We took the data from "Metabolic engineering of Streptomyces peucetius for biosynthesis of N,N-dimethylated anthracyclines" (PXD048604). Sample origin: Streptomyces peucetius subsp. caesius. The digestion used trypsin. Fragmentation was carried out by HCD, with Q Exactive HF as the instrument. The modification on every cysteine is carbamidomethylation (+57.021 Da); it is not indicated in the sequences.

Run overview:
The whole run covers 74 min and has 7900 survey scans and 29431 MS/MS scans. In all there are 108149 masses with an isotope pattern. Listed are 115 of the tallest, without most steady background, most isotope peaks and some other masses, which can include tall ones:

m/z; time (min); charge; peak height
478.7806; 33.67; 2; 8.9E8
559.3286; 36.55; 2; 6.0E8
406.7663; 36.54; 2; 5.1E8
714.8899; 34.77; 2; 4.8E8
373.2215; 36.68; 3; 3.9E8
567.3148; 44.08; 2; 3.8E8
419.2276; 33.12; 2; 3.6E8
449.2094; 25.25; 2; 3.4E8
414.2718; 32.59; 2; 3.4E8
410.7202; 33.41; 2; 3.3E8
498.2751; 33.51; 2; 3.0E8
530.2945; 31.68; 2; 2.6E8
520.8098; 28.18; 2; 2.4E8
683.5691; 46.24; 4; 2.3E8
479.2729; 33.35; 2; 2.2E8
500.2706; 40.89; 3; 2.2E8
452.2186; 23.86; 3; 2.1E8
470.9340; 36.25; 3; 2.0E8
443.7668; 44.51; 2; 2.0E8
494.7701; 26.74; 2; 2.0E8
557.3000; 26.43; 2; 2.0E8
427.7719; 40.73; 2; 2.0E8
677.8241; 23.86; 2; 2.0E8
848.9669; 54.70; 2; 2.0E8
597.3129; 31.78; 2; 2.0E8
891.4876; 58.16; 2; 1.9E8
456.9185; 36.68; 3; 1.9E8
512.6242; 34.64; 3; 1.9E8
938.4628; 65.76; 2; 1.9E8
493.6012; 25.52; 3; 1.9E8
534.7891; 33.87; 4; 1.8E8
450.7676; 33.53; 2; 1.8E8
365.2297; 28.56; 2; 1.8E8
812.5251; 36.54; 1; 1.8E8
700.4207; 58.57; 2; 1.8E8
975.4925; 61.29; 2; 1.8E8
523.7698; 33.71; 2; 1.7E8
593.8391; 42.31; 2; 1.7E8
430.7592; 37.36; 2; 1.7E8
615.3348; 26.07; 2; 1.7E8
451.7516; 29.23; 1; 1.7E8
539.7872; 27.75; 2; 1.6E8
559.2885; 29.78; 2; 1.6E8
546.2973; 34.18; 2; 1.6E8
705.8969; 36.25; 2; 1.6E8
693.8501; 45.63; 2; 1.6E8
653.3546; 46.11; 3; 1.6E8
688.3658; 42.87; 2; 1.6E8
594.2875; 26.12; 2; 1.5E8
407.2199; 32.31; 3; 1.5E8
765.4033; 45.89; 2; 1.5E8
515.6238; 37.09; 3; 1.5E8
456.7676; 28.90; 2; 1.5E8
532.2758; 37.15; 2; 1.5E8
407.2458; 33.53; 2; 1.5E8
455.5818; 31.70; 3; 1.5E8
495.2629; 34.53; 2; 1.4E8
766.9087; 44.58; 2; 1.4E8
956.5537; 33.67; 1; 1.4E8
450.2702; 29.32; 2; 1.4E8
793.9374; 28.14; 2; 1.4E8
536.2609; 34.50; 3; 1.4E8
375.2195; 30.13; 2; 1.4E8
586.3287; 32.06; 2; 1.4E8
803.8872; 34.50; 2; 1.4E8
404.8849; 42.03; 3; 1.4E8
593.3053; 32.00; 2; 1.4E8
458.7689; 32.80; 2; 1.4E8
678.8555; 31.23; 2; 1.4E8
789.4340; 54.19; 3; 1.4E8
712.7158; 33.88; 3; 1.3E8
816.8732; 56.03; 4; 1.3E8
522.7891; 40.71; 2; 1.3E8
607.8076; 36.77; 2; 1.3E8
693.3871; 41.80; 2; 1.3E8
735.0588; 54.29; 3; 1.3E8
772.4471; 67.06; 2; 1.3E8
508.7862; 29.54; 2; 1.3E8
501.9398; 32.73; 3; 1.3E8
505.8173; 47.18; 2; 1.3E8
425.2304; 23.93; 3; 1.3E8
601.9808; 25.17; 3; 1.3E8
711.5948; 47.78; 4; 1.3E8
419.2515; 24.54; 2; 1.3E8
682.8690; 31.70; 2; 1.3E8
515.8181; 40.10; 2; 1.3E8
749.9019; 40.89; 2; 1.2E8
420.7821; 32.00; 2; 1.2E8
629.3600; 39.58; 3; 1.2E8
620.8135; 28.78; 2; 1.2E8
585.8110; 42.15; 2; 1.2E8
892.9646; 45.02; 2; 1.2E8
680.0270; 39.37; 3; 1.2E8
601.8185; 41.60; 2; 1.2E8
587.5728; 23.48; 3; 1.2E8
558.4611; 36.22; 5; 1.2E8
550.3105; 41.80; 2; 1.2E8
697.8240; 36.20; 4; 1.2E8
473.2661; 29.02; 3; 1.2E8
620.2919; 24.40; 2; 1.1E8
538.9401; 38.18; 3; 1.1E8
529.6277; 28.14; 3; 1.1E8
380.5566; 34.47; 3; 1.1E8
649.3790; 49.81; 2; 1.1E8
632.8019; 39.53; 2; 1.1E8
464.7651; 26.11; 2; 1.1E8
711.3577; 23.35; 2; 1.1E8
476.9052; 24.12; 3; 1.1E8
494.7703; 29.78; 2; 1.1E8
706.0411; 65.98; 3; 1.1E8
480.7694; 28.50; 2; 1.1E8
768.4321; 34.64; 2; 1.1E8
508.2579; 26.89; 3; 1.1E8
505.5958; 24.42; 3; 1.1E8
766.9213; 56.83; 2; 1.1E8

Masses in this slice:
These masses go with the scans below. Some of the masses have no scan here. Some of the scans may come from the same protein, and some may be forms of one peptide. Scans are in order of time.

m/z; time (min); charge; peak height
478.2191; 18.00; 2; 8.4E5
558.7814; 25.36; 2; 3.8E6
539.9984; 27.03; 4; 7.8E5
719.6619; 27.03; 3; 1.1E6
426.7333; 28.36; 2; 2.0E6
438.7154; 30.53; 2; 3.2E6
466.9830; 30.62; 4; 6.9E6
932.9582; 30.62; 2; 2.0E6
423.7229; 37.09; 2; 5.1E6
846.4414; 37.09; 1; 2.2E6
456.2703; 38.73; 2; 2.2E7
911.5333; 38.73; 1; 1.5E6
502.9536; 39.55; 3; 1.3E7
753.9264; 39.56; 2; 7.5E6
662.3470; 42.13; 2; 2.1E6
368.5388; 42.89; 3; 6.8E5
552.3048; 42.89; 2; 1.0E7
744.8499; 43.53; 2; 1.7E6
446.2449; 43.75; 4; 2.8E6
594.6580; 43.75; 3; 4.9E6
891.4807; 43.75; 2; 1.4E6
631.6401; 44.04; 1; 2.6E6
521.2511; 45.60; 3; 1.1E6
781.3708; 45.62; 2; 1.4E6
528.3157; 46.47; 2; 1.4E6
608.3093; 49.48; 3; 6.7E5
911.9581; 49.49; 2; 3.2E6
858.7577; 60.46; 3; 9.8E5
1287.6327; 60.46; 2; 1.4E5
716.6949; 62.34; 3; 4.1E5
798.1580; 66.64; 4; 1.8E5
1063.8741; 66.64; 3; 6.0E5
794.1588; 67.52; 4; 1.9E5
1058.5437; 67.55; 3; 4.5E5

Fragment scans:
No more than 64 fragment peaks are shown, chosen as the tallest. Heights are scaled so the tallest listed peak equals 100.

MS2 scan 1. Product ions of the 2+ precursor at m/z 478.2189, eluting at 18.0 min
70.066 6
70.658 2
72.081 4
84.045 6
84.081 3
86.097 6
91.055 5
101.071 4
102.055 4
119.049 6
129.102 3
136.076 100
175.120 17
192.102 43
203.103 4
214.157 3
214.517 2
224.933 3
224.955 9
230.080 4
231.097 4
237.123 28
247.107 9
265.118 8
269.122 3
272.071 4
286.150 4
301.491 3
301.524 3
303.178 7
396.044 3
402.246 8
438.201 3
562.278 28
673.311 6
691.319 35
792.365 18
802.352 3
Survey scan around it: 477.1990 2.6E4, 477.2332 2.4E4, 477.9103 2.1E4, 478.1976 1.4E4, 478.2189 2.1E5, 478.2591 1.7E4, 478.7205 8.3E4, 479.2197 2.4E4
Leading candidate: YTECVQR [near certain]
Peak labels: imm Y 136.076, y5 691.319, a2 237.123, y4 562.278, y6 792.365, y1 175.120, b2-18 247.107, y3 402.246, b2 265.118, y2 303.178, y5-18 673.311, imm E-18 84.045, imm V 72.081, imm Q 101.071, y2-17 286.150, TE-28 internal 203.103, TE internal 231.097, imm E 102.055

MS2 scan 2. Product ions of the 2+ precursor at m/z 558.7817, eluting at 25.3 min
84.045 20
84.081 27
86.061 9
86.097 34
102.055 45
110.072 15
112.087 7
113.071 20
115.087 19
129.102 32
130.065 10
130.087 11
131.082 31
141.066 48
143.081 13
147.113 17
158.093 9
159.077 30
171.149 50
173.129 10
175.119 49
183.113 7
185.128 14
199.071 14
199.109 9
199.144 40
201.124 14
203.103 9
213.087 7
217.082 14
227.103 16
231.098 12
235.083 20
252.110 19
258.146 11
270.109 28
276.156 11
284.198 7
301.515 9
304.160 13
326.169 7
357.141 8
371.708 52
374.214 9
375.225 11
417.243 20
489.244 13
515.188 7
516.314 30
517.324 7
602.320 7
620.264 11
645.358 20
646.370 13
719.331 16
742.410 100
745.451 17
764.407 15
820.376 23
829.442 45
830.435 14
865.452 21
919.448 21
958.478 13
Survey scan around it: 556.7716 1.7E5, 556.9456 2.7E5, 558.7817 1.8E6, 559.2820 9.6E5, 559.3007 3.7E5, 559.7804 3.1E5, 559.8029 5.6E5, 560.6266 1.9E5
Leading candidate: GTESPEVIER [near certain]
Peak labels: y6 742.410, y6^2+ 371.708, y1 175.119, b2-18 141.066, y7 829.442, imm E 102.055, imm L/I 86.097, a2 131.082, y4 516.314, b2 159.077, b3-18 270.109, y5 645.358, y3 417.243, imm E-18 84.045, PE internal 227.103, ES internal 217.082, ES-18 internal 199.071, y8 958.478, y2 304.160, TE internal 231.098, y1-17 158.093, TE-28 internal 203.103, PE-28 internal 199.109, b4-18 357.141, imm R-17 112.087, PEV internal 326.169, TE-18 internal 213.087

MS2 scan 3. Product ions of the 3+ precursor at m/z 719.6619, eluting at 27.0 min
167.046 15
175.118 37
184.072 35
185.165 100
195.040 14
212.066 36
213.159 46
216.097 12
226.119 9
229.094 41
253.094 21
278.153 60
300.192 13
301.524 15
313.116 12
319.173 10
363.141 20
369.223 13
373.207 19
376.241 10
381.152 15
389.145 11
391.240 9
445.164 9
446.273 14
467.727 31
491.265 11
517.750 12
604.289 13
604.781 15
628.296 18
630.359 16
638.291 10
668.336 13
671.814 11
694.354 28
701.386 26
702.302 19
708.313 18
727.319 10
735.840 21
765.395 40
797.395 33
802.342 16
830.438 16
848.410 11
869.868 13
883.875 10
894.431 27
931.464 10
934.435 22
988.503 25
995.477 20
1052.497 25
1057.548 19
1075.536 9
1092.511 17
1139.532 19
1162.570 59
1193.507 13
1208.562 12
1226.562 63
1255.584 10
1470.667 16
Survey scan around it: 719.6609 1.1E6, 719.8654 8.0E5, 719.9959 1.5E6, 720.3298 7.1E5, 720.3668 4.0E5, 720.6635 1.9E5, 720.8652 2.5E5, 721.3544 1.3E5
Leading candidate: NNTDNKGASYGTHENYLMK [near certain]
Peak labels: y2 278.153, b2 229.094, b2-17 212.066, y6 797.395, y7^2+ 467.727, y7 934.435, y13^2+ 735.840, HEN-18 internal 363.141, y10^2+ 628.296, y9 1092.511, y13 1470.667, b15^2+ 802.342, HEN internal 381.152, y5 668.336, GAS internal 216.097, b3-17 313.116, y15-17^2+ 848.410, y11^2+ 671.814, y10 1255.584, b16^2+ 883.875, y13-17^2+ 727.319, y3 391.240, b4 445.164
Another precursor seems to contribute: LVSSGTEATM[+15.9949]SAIR, charge 2, m/z 719.86; its peaks: y1 175.118, b2 213.159, b3 300.192, y4 446.273, y6 694.354, y7 765.395, y8 894.431, y11 1139.532

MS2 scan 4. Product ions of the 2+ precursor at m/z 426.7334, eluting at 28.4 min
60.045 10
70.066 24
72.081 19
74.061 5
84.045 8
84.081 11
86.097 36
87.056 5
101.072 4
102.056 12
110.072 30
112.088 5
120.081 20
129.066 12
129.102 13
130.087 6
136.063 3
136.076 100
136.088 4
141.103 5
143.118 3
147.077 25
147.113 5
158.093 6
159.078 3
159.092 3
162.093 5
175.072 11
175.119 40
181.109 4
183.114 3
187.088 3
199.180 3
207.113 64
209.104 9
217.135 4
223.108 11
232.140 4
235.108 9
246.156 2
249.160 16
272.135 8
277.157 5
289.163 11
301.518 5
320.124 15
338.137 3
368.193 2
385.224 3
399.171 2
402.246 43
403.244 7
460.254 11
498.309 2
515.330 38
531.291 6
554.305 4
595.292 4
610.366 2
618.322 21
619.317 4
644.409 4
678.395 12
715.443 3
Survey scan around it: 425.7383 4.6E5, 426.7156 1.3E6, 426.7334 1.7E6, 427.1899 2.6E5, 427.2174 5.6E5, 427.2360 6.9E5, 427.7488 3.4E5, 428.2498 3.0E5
Leading candidate: SSYLINR [near certain]
Peak labels: imm Y 136.076, y3 402.246, y1 175.119, y4 515.330, imm L/I 86.097, a2 147.077, YL-28 internal 249.160, b3-18 320.124, y5 678.395, b2 175.072, y2 289.163, a1 60.045, y2-17 272.135, y1-17 158.093, imm N 87.056, YL internal 277.157, imm R-17 112.088, y3-17 385.224, b3 338.137, y4-17 498.309

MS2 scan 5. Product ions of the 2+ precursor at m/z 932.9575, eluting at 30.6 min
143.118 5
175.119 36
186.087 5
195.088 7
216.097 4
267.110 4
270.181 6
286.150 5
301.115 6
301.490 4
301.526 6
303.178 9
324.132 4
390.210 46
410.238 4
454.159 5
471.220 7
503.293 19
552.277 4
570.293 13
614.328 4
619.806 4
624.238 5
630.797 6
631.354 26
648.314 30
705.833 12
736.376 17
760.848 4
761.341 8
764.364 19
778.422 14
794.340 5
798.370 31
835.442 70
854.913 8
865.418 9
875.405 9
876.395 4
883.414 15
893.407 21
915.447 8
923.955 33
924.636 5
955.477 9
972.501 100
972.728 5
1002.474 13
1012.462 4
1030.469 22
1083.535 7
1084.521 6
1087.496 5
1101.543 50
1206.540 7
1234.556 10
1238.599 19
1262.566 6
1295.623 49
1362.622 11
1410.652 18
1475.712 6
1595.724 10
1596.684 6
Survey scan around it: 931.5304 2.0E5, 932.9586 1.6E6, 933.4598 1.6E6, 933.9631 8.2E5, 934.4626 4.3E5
Leading candidate: VGIGQDGHEHGFQLSQR [toss-up]; VGIGQDGHEHGFQISQR [toss-up]
Peak labels for the first candidate: y8 972.501, y7 835.442, y9 1101.543, y11 1295.623, y3 390.210, y1 175.119, precursor-18^2+ 923.955, y14^2+ 798.370, y11^2+ 648.314, y5 631.354, b10 1030.469, b9 893.407, b8 764.364, y4 503.293, y10 1238.599, y12 1410.652, a8 736.376, y16^2+ 883.414, y6 778.422, b6 570.293, a10 1002.474, y12^2+ 705.833, b13 1362.622, b12 1234.556, y14 1595.724, a9 865.418, b9-18 875.405, y2 303.178, y8-17 955.477, y13-17^2+ 761.341, y15^2+ 854.913, y9-18 1083.535, GH internal 195.088, GQD internal 301.115, y9-17 1084.521, b14 1475.712, b3 270.181, GQ internal 186.087, b11 1087.496, y2-17 286.150, y10^2+ 619.806, GHE internal 324.132, HE internal 267.110, b6-18 552.277, y13-18^2+ 760.848, b10-18 1012.462, b9-17 876.395, y5-17 614.328, SQ internal 216.097

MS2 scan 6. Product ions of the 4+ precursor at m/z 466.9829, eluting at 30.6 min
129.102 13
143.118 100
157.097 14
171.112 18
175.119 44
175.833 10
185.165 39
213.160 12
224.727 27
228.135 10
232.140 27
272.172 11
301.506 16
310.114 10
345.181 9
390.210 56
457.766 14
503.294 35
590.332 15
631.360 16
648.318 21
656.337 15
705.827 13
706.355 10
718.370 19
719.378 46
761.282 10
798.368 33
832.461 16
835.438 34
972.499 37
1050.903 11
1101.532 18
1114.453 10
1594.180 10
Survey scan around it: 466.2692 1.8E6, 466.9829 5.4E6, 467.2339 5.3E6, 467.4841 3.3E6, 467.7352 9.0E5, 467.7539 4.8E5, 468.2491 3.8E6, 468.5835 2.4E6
Leading candidate: VGIGQDGHEHGFQLSQR [toss-up]; VGIGQDGHEHGFQISQR [toss-up]
Peak labels for the first candidate: GI-28 internal 143.118, y3 390.210, y1 175.119, y8 972.499, y4 503.294, y7 835.438, y14^2+ 798.368, y11^2+ 648.318, y9 1101.532, GI internal 171.112, b2 157.097, a2 129.102, y12^2+ 705.827, DGH internal 310.114, GIG internal 228.135

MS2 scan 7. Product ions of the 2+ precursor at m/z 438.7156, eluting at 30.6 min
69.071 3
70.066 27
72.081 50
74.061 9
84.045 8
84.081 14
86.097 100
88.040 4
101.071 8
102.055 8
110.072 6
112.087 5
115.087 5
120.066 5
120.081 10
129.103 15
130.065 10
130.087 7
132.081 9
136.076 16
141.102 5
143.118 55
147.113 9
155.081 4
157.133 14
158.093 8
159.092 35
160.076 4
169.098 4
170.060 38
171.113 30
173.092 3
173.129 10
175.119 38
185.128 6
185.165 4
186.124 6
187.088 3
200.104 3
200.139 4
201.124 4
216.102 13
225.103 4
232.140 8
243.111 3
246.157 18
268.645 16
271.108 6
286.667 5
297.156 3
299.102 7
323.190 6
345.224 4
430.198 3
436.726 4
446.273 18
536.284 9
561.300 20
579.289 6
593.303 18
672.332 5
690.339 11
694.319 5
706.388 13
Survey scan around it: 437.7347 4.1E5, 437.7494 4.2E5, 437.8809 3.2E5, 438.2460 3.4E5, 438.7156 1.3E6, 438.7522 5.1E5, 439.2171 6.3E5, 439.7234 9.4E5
Leading candidate: WEDTLGR [near certain]
Peak labels: imm L/I 86.097, y1 175.119, imm W 159.092, y5 561.300, y4 446.273, y6 690.339, imm T 74.061, y2 232.140, imm E-18 84.045, y1-17 158.093, imm E 102.055, imm R-17 112.087, y6-18 672.332, y3 345.224, imm D 88.040, precursor-17^2+ 430.198

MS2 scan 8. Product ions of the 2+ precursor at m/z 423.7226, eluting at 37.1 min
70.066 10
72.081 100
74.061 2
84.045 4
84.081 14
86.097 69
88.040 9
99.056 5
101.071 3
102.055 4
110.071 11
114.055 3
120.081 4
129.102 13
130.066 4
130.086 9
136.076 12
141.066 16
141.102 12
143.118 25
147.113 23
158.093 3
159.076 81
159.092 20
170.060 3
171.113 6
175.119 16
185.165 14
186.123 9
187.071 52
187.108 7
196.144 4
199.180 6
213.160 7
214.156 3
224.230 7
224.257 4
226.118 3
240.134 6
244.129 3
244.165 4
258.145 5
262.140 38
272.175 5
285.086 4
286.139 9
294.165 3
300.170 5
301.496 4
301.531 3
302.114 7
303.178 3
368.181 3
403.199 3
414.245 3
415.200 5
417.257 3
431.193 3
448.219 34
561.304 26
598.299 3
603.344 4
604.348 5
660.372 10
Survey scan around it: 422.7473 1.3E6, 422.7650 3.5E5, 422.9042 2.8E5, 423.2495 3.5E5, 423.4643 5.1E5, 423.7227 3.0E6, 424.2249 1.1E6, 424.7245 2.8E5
Leading candidate: DAVLWDK [near certain]
Peak labels: imm V 72.081, a2 159.076, imm L/I 86.097, b2 187.071, y2 262.140, y3 448.219, y4 561.304, AV-28 internal 143.118, y1 147.113, imm W 159.092, VL-28 internal 185.165, imm K-17 84.081, y1-18 129.102, y5 660.372, b3 286.139, y1-17 130.086, a1 88.040, VL internal 213.160, WD internal 302.114, AV internal 171.113, LWD internal 415.200, LW internal 300.170, a3 258.145, LW-28 internal 272.175, y2-18 244.129, y3-17 431.193

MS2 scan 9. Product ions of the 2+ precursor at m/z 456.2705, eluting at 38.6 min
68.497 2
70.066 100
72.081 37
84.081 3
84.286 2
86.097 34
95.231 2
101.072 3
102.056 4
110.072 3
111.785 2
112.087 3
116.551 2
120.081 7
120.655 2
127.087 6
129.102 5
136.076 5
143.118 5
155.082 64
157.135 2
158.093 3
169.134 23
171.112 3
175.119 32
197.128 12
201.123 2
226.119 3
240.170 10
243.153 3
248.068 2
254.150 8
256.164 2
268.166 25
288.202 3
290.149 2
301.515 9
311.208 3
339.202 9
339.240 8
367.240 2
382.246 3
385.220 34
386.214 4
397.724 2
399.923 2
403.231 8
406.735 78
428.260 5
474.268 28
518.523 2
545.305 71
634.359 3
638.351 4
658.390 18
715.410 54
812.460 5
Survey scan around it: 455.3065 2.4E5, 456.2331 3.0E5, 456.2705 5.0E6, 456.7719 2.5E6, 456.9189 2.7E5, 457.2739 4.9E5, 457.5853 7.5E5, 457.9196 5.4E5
Leading candidate: VPGIAALDR [near certain]
Peak labels: imm P 70.066, y8^2+ 406.735, y5 545.305, PG internal 155.082, y7 715.410, imm V 72.081, imm L/I 86.097, y3-18 385.220, y1 175.119, y4 474.268, PGI internal 268.166, a2 169.134, y6 658.390, b2 197.128, PGIA internal 339.202, b3 254.150, y3 403.231, PG-28 internal 127.087, GI-28 internal 143.118, y8 812.460, imm R-17 112.087, GI internal 171.112, y1-17 158.093, IAA internal 256.164, y2 290.149

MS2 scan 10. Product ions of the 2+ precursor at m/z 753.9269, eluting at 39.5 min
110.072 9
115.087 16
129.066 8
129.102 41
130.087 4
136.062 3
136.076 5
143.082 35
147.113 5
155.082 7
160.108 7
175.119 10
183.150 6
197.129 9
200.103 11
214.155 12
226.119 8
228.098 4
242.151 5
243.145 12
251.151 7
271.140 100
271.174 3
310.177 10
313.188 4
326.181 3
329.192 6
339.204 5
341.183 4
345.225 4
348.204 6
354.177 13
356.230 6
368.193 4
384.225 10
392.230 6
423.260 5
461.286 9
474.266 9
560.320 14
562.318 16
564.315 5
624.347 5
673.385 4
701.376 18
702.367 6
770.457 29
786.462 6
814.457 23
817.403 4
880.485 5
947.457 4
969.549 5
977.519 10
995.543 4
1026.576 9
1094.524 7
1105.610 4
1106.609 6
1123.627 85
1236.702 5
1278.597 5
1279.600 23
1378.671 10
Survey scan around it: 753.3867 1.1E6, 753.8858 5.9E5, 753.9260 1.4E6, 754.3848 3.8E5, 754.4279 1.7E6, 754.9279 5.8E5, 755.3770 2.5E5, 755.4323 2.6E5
Leading candidate: AAQLPGAQPIHLYK [near certain]
Peak labels: b3 271.140, y10 1123.627, y1-18 129.102, b2 143.082, y6 770.457, a2 115.087, y10^2+ 562.318, y4 560.320, PGAQ internal 354.177, QL-28 internal 214.155, a3 243.145, AQ internal 200.103, b4 384.225, y2 310.177, PIHL internal 461.286, y9 1026.576, imm H 110.072, QP internal 226.119, GA internal 129.066, IH internal 251.151, PG internal 155.082, a4 356.230, PIH internal 348.204, y10-17 1106.609, PIHLY internal 624.347, imm Y 136.076, QL internal 242.151, QLP internal 339.204, y8 969.549, y1 147.113, PGAQPI internal 564.315, y11 1236.702, y3 423.260, y1-17 130.087, AQL internal 313.188
Another precursor seems to contribute: KVGGAFEIDDEGIR, charge 2, m/z 753.38; its peaks: y1 175.119, y3 345.225, y4 474.266, y7 817.403, y12 1278.597

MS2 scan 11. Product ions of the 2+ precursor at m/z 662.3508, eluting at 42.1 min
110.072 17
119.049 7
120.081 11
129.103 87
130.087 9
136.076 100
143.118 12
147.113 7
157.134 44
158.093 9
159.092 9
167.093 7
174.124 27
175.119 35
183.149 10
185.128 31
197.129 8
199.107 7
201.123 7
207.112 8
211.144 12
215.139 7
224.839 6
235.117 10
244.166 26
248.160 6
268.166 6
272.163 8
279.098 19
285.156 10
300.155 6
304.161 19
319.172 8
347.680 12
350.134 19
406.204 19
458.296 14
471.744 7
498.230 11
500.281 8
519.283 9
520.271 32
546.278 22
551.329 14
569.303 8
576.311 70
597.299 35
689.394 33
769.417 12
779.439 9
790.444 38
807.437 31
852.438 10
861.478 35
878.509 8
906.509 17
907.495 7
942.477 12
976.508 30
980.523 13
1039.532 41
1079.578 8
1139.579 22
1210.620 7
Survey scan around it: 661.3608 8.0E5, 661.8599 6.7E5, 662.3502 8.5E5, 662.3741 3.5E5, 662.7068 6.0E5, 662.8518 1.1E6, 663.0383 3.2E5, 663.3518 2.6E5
Leading candidate: LAYDATLGLSGSR [near certain]
Peak labels: imm Y 136.076, y6 576.311, a2 157.134, y8 790.444, y12-17^2+ 597.299, y1 175.119, y9 861.478, y7 689.394, b2 185.128, y10 976.508, y11 1139.579, YD internal 279.098, y4 406.204, AYD internal 350.134, y1-17 158.093, y5 519.283, y3 319.172, TLG internal 272.163, TL-18 internal 197.129, y12 1210.620, LS internal 201.123, TL internal 215.139

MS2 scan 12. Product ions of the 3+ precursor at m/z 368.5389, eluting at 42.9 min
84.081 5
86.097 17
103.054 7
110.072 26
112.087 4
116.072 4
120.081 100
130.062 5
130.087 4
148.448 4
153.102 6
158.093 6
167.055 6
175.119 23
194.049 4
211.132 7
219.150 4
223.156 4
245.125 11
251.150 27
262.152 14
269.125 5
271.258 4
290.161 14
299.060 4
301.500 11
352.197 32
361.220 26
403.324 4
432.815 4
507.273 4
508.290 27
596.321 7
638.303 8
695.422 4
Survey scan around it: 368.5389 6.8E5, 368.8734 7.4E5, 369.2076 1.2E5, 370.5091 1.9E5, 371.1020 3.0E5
Leading candidate: HLTPFFVSR [near certain]
Peak labels: imm F 120.081, b3 352.197, b2 251.150, y4 508.290, y3 361.220, imm H 110.072, y1 175.119, imm L/I 86.097, y2 262.152, y2-17 245.125, b5 596.321, y1-17 158.093, imm R-17 112.087, a2 223.156

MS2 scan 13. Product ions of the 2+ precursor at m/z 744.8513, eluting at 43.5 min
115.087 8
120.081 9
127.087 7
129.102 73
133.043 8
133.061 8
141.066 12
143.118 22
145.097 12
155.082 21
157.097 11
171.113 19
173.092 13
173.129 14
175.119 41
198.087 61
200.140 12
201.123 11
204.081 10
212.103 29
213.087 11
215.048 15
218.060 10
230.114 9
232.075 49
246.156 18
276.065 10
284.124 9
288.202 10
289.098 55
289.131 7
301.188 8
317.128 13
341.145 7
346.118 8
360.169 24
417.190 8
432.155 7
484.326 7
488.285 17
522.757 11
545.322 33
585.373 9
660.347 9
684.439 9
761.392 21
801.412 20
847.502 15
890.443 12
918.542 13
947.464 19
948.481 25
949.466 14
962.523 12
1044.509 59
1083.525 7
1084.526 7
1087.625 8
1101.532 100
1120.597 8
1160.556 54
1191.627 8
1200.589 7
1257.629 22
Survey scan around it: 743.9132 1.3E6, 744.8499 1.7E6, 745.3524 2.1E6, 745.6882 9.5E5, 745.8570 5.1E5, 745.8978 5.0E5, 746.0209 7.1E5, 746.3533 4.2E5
Leading candidate: ACGVGPGETDAWLR [near certain]
Peak labels: y10 1101.532, y9 1044.509, b3 289.098, b2 232.075, y1 175.119, y4 545.322, GPG internal 212.103, y12 1257.629, y6 761.392, y8 947.464, CGV internal 317.128, y7 890.443, y9^2+ 522.757, a2 204.081, y2 288.202, y5 660.347, PGE internal 284.124, imm C(cam) 133.043, y10-17 1084.526, y10-18 1083.525, GPGE internal 341.145, y11 1200.589
Another precursor seems to contribute: ATGVDCVGDAKPDFPTDLEAR, charge 3, m/z 745.35; its peaks: b2 173.092, b3 230.114, y2 246.156, y4 488.285, y7 801.412, y8 948.481, y10 1160.556

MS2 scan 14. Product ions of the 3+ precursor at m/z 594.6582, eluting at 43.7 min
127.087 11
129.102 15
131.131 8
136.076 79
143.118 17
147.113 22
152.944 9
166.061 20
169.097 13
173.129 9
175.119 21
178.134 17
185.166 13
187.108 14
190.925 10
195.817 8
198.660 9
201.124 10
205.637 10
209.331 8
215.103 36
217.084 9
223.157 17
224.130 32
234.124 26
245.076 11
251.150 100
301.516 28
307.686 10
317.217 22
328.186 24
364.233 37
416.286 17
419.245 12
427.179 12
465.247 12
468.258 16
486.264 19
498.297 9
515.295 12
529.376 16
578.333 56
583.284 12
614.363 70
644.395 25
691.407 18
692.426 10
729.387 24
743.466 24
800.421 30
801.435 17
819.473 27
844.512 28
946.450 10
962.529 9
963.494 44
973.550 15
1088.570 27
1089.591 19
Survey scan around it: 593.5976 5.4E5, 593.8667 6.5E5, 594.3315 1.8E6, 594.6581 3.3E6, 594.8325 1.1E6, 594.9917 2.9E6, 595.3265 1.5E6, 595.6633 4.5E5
Leading candidate: LHLVDLQYADVRPDK [near certain]
Peak labels: b2 251.150, imm Y 136.076, y5 614.363, b5 578.333, y8 963.494, b3 364.233, VD internal 215.103, y7 800.421, b7 819.473, y6 729.387, LVD internal 328.186, y1 147.113, b6 691.407, a2 223.157, DVRP internal 468.258, y1-18 129.102, VD-28 internal 187.108, y4 515.295, HLVD internal 465.247, y5^2+ 307.686, y8-17 946.450

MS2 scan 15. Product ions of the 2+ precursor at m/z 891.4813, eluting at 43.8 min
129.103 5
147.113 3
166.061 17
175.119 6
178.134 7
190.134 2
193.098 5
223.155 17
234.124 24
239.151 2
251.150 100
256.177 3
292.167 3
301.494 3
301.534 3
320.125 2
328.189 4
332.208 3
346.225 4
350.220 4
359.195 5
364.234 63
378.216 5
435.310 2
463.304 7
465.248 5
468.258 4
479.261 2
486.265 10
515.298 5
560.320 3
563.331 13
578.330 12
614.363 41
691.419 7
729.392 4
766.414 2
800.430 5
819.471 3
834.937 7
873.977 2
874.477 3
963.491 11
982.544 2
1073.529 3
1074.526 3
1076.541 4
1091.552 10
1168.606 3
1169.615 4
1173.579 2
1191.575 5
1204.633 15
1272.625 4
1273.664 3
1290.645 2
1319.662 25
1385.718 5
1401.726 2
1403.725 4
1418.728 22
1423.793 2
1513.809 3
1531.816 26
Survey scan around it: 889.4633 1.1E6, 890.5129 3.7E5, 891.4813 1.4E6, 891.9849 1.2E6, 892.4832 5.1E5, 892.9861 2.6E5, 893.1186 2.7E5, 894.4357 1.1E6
The same neutral mass as scan 14, at another charge and at about the same time. Recurring here: that scan's b6, b7, y1, y4, y5, y6, y7 and y8.
Leading candidate: LHLVDLQYADVRPDK [near certain]
Peak labels: b2 251.150, b3 364.234, y5 614.363, y13 1531.816, y11 1319.662, y12 1418.728, a2 223.155, y10 1204.633, b5 578.330, y8 963.491, y9 1091.552, b6 691.419, y14^2+ 834.937, b4 463.304, y4 515.298, y7 800.430, y3 359.195, y1-18 129.103, HLVD internal 465.248, LVD internal 328.189, DVRP internal 468.258, y6 729.392, HLV internal 350.220, b3-18 346.225, b10 M+1 1169.615, b10 1168.606, y1 147.113, y9-17 1074.526, b5-18 560.320, y13-18 1513.809, b7 819.471, VR internal 256.177, y9-18 1073.529, a4 435.310, b8 982.544, y13^2+ 766.414

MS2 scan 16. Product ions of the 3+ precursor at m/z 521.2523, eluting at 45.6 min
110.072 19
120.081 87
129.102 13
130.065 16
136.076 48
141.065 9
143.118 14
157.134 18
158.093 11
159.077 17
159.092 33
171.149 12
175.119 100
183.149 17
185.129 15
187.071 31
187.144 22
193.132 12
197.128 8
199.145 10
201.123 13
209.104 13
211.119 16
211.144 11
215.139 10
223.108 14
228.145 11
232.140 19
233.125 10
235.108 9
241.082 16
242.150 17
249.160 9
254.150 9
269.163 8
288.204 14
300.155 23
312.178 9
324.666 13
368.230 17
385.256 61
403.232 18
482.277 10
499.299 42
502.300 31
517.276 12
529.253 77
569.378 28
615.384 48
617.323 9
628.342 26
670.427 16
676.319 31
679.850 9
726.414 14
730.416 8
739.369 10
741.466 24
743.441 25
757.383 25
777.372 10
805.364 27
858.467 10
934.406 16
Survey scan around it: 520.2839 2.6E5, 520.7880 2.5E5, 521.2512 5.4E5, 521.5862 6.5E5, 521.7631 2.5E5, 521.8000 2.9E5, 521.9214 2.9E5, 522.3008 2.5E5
Leading candidate: ARWDFEEENPLR [near certain]
Peak labels: y1 175.119, imm F 120.081, b4 529.253, y3 385.256, y4 499.299, imm W 159.092, b5 676.319, b6 805.364, y5 628.342, y6 757.383, PL-28 internal 183.149, y3-17 368.230, b2-17 211.119, b7 934.406, y2 288.204, y3^2+ 193.132, b2 228.145, PL internal 211.144, y1-17 158.093, a6 777.372, y6-18 739.369, y4-17 482.277

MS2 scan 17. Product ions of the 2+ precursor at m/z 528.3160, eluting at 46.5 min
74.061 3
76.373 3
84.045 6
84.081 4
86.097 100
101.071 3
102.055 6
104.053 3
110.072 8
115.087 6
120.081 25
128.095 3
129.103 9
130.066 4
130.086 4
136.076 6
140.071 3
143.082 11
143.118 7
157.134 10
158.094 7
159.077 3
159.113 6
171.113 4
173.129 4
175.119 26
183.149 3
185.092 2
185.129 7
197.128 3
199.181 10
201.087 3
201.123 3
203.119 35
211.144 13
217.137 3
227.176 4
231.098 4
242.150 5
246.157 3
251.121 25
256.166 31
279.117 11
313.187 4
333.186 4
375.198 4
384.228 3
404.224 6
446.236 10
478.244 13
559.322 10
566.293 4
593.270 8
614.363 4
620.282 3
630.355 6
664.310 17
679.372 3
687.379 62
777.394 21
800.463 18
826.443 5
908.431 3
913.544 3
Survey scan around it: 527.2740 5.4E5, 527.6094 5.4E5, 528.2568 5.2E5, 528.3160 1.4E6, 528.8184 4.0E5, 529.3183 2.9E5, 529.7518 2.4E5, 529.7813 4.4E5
Leading candidate: AALLGALAAER [near certain]
Peak labels: imm L/I 86.097, y7 687.379, b3 256.166, y1 175.119, y8 800.463, b2 143.082, AL-28 internal 157.134, LL-28 internal 199.181, y5 559.322, y4 446.236, AL internal 185.129, y1-17 158.094, LG-28 internal 143.118, y6 630.355, a2 115.087, imm E-18 84.045, imm E 102.055, LGA internal 242.150, LG internal 171.113, GALA internal 313.187, y3 375.198, LL internal 227.176, AE internal 201.087, y9 913.544

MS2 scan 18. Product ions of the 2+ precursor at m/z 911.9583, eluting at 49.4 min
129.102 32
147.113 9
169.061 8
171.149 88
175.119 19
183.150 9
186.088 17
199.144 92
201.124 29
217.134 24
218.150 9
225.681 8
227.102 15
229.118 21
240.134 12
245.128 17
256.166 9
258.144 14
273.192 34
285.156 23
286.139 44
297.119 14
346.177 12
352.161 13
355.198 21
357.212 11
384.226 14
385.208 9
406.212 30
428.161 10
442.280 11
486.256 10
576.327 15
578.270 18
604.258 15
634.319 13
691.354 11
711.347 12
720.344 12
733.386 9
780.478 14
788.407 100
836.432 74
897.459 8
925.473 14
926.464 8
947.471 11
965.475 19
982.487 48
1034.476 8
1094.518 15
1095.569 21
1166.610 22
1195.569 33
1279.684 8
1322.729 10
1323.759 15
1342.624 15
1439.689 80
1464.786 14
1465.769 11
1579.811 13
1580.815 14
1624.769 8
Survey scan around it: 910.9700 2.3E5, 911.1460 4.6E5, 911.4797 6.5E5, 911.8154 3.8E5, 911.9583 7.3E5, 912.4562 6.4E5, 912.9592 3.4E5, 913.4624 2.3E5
Leading candidate: VVGQPFTEEPYGIGMAK [near certain]
Peak labels: b2 199.144, a2 171.149, y13 1439.689, y8 836.432, y11 1195.569, y1-18 129.102, y4 406.212, y2-17 201.124, PF-28 internal 217.134, VGQ internal 285.156, y9 965.475, GQ internal 186.088, PF internal 245.128, y10 1094.518, PFTEE internal 604.258, y12 1342.624, EP internal 227.102, b4 384.226, PFT internal 346.177, y13^2+ 720.344, y13-18^2+ 711.347, y9-18 947.471, b3 256.166, y2 218.150, y1 147.113, y15 1624.769

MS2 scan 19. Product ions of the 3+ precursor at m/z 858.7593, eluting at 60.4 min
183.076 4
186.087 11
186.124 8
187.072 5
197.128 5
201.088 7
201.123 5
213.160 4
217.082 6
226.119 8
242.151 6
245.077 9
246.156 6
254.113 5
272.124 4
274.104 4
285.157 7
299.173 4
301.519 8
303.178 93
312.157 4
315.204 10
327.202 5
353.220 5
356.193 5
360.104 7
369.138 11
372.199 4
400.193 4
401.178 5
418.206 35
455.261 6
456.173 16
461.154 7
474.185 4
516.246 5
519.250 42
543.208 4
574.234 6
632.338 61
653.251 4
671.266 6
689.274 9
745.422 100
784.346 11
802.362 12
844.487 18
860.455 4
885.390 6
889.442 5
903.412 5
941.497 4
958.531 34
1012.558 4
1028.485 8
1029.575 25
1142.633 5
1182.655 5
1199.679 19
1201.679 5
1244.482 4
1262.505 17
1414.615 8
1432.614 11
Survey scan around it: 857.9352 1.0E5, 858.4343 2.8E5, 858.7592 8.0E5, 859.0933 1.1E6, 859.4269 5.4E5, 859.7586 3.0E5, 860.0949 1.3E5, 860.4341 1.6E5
Leading candidate: EAADSSQLTDEDIGLANVILTN[+0.9840]GAR [near certain]
Peak labels: y7 745.422, y3 303.178, y6 632.338, y5 519.250, y4 418.206, y9 958.531, y10 1029.575, y12 1199.679, y8 844.487, b12 1262.505, b5-18 456.173, b8 802.362, AN internal 186.087, b8-18 784.346, b4-18 369.138, b14 1432.614, b7 689.274, DE internal 245.077, b14-18 1414.615, b2 201.088, TDED internal 461.154, DED internal 360.104, ANV internal 285.157, b9-18 885.390, b7-18 671.266, TD internal 217.082, QL internal 242.151, y2 246.156, AD internal 187.072, y12-17 1182.655, GLAN internal 356.193, b9 903.412, NVI internal 327.202, y4-17 401.178, b3-18 254.113, b2-18 183.076, b5 474.185, y4-18 400.193, y9-17 941.497, b12-18 1244.482, b6-18 543.208, ADS internal 274.104, VI internal 213.160, LAN internal 299.173, b3 272.124, y10-17 1012.558

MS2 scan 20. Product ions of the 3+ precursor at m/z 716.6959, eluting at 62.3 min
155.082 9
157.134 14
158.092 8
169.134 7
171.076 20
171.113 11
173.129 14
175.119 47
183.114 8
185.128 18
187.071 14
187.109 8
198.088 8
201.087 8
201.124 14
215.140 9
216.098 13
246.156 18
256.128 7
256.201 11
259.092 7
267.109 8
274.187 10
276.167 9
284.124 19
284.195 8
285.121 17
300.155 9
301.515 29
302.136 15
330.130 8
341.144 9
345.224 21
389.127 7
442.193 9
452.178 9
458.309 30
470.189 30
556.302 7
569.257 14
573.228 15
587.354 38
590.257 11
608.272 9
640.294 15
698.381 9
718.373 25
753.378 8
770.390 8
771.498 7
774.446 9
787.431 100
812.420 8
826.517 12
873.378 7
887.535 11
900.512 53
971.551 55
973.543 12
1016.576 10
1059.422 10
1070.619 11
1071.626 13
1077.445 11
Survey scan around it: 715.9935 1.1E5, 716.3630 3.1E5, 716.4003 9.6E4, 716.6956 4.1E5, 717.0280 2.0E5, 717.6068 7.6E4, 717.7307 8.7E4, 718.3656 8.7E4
Leading candidate: unknown

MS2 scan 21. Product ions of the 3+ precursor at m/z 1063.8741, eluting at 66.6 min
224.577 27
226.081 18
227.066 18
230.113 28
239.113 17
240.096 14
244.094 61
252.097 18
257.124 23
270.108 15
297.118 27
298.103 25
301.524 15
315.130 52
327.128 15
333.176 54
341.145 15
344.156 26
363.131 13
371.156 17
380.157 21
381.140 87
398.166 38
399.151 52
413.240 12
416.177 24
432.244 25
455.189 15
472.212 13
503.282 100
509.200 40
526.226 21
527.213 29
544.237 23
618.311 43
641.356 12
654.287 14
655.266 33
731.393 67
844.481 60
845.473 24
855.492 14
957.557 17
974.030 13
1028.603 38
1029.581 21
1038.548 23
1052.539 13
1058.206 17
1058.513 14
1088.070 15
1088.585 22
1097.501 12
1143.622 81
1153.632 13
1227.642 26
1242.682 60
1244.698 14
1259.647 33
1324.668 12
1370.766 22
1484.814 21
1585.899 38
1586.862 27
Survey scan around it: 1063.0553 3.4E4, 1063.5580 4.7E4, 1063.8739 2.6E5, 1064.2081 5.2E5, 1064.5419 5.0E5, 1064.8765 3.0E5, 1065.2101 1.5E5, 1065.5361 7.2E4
Leading candidate: QDATQQSQQVETM[+15.9949]ITNKVDALILDAVDAK [near certain]
Peak labels: y5 503.282, y11 1143.622, y7 731.393, b2 244.094, y12 1242.682, y8 844.481, y3 333.176, b3 315.130, b4-17 399.151, y6 618.311, y10 1028.603, b4-18 398.166, y15 1585.899, b6-17 655.266, y23^2+ 1259.647, b5-17 527.213, TQ internal 230.113, b3-18 297.118, QQS internal 344.156, b3-17 298.103, y4 432.244, b4 416.177, y19^2+ 1038.548, QQ internal 257.124, b5 544.237, y13 1370.766, b5-18 526.226, y14 1484.814, b2-18 226.081, b2-17 227.066, precursor-17^3+ 1058.206, y9 957.557, y20^2+ 1088.070, b6-18 654.287, y18^2+ 974.030, QQSQ internal 472.212, DALI internal 413.240, b10-17 1097.501

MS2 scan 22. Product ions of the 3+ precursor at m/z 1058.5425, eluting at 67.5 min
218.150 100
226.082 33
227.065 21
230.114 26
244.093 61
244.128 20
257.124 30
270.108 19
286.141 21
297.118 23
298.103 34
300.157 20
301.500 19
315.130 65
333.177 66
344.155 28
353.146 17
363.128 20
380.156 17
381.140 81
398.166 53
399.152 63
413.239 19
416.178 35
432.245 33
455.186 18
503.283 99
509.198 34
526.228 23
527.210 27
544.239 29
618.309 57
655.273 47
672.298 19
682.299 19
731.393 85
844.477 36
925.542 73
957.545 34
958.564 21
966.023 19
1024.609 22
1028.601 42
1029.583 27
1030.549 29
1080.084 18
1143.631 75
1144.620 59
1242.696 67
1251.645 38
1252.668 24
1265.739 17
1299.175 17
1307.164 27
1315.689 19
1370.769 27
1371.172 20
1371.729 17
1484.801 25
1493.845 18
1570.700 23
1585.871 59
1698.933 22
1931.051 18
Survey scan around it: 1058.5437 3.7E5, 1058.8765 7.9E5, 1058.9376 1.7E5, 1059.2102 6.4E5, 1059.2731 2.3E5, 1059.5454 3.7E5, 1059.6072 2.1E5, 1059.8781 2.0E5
Compared with scan 21, the neutral mass is about 15.99 Da lighter. Shared peaks include that scan's y5, y6, y7, y8, y10, y11, y12 and y15. Shifted by that mass, divided by the ion's charge: that scan's y18^2+ to 966.023, y19^2+ to 1030.549, y20^2+ to 1080.084.
Leading candidate: QDATQQSQQVETMITNKVDALILDAVDAK [near certain]
Peak labels: y2 218.150, y5 503.283, y7 731.393, y11 1143.631, y12 1242.696, y3 333.177, b3 315.130, b4-17 399.152, b2 244.093, y15 1585.871, y6 618.309, b4-18 398.166, b6-17 655.273, y10 1028.601, y8 844.477, b4 416.178, b3-17 298.103, b2-18 226.082, y4 432.245, QQ internal 257.124, y19^2+ 1030.549, b5 544.239, QQS internal 344.155, y24-17^2+ 1307.164, b5-17 527.210, TQ internal 230.114, b3-18 297.118, b5-18 526.228, VDA internal 286.141, b2-17 227.065, DAL internal 300.157, y24^2+ 1315.689, b6 672.298, DALI internal 413.239, y18^2+ 966.023, y18 1931.051, y20^2+ 1080.084

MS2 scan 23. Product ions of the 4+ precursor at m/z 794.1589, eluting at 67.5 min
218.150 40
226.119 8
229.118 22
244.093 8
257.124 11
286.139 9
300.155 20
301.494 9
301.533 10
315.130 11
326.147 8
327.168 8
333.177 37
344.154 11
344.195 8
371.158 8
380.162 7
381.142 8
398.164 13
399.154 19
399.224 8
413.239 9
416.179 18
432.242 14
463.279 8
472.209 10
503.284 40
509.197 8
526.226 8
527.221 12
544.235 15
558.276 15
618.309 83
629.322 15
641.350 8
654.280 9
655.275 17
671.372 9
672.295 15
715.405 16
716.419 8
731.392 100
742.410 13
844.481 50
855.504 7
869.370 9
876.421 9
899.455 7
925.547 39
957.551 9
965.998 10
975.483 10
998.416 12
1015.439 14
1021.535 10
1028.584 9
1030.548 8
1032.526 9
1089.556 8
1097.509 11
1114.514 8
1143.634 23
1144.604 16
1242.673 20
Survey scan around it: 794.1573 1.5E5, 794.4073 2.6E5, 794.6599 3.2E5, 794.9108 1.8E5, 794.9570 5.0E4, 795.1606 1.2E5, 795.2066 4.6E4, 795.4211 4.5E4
Same neutral mass as scan 22, at another charge and at about the same time. Recurring here: scan 22's y3, y4, y5, y6, y7, y8, y11 and y19^2+.
Leading candidate: QDATQQSQQVETMITNKVDALILDAVDAK [near certain]
Peak labels: y7 731.392, y6 618.309, y8 844.481, y2 218.150, y5 503.284, y3 333.177, y11 1143.634, VE internal 229.118, DAL internal 300.155, b4-17 399.154, b4 416.179, b6-17 655.275, b5 544.235, b6 672.295, b9 1015.439, y4 432.242, b4-18 398.164, b9-17 998.416, QQS internal 344.154, QQ internal 257.124, b3 315.130, y19-18^2+ 1021.535, y9 957.551, DALI internal 413.239, b6-18 654.280, VDA internal 286.139, b8-18 869.370, y19^2+ 1030.548, b5-18 526.226, QQS-18 internal 326.147, b10 1114.514, VDAL internal 399.224, TNK internal 344.195, b2 244.093

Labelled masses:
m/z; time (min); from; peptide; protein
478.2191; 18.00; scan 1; YTECVQR; Glutamate ABC transporter substrate-binding protein (A0ABY6I431)
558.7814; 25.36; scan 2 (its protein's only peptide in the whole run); GTESPEVIER; gmk (rests on one peptide)
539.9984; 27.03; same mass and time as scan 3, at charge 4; NNTDNKGASYGTHENYLMK; dop
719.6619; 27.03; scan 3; NNTDNKGASYGTHENYLMK; dop
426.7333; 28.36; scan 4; SSYLINR; -
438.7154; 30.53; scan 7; WEDTLGR; dop
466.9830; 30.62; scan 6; VGIGQDGHEHGFQLSQR (I or L uncertain); dop
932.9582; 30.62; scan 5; VGIGQDGHEHGFQLSQR (I or L uncertain); dop
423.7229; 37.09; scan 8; DAVLWDK; dop
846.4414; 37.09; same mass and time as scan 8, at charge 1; DAVLWDK; dop
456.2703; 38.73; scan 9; VPGIAALDR; -
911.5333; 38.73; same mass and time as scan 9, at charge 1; VPGIAALDR; -
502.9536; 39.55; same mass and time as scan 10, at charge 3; AAQLPGAQPIHLYK; dop
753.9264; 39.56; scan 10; AAQLPGAQPIHLYK; dop
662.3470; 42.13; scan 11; LAYDATLGLSGSR; Glutamate ABC transporter substrate-binding protein (A0ABY6I431)
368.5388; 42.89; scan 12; HLTPFFVSR; dop
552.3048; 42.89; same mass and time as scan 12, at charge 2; HLTPFFVSR; dop
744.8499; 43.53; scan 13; ACGVGPGETDAWLR; -
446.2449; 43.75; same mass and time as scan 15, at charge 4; LHLVDLQYADVRPDK; dop
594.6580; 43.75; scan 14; LHLVDLQYADVRPDK; dop
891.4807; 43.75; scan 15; LHLVDLQYADVRPDK; dop
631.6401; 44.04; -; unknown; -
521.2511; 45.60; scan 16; ARWDFEEENPLR; dop
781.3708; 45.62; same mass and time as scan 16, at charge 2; ARWDFEEENPLR; dop
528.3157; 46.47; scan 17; AALLGALAAER; -
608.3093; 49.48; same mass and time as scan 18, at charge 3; VVGQPFTEEPYGIGMAK; Glutamate ABC transporter substrate-binding protein (A0ABY6I431)
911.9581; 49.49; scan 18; VVGQPFTEEPYGIGMAK; Glutamate ABC transporter substrate-binding protein (A0ABY6I431)
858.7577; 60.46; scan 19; EAADSSQLTDEDIGLANVILTN[+0.9840]GAR; dop
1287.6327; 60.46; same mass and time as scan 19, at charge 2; EAADSSQLTDEDIGLANVILTN[+0.9840]GAR; dop
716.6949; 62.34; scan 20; unknown; -
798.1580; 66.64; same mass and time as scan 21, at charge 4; QDATQQSQQVETM[+15.9949]ITNKVDALILDAVDAK; -
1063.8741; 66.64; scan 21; QDATQQSQQVETM[+15.9949]ITNKVDALILDAVDAK; -
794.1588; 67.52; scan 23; QDATQQSQQVETMITNKVDALILDAVDAK; -
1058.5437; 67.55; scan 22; QDATQQSQQVETMITNKVDALILDAVDAK; -

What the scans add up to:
- Scans 1, 11 and 18: 3 peptides of Glutamate ABC transporter substrate-binding protein (OGH68_02860, A0ABY6I431). These scans cover residues 210-216, 245-261 and 285-297 of its 307 residues.
- Scans 3, 5, 6, 7, 8, 10, 12, 14, 15, 16 and 19: 9 peptides of Depupylase/deamidase Dop (dop, A0ABY6IHC8). These scans cover residues 40-51, 61-85, 105-111, 124-156, 167-175, 184-200, 338-344 and 381-395 of its 497 residues.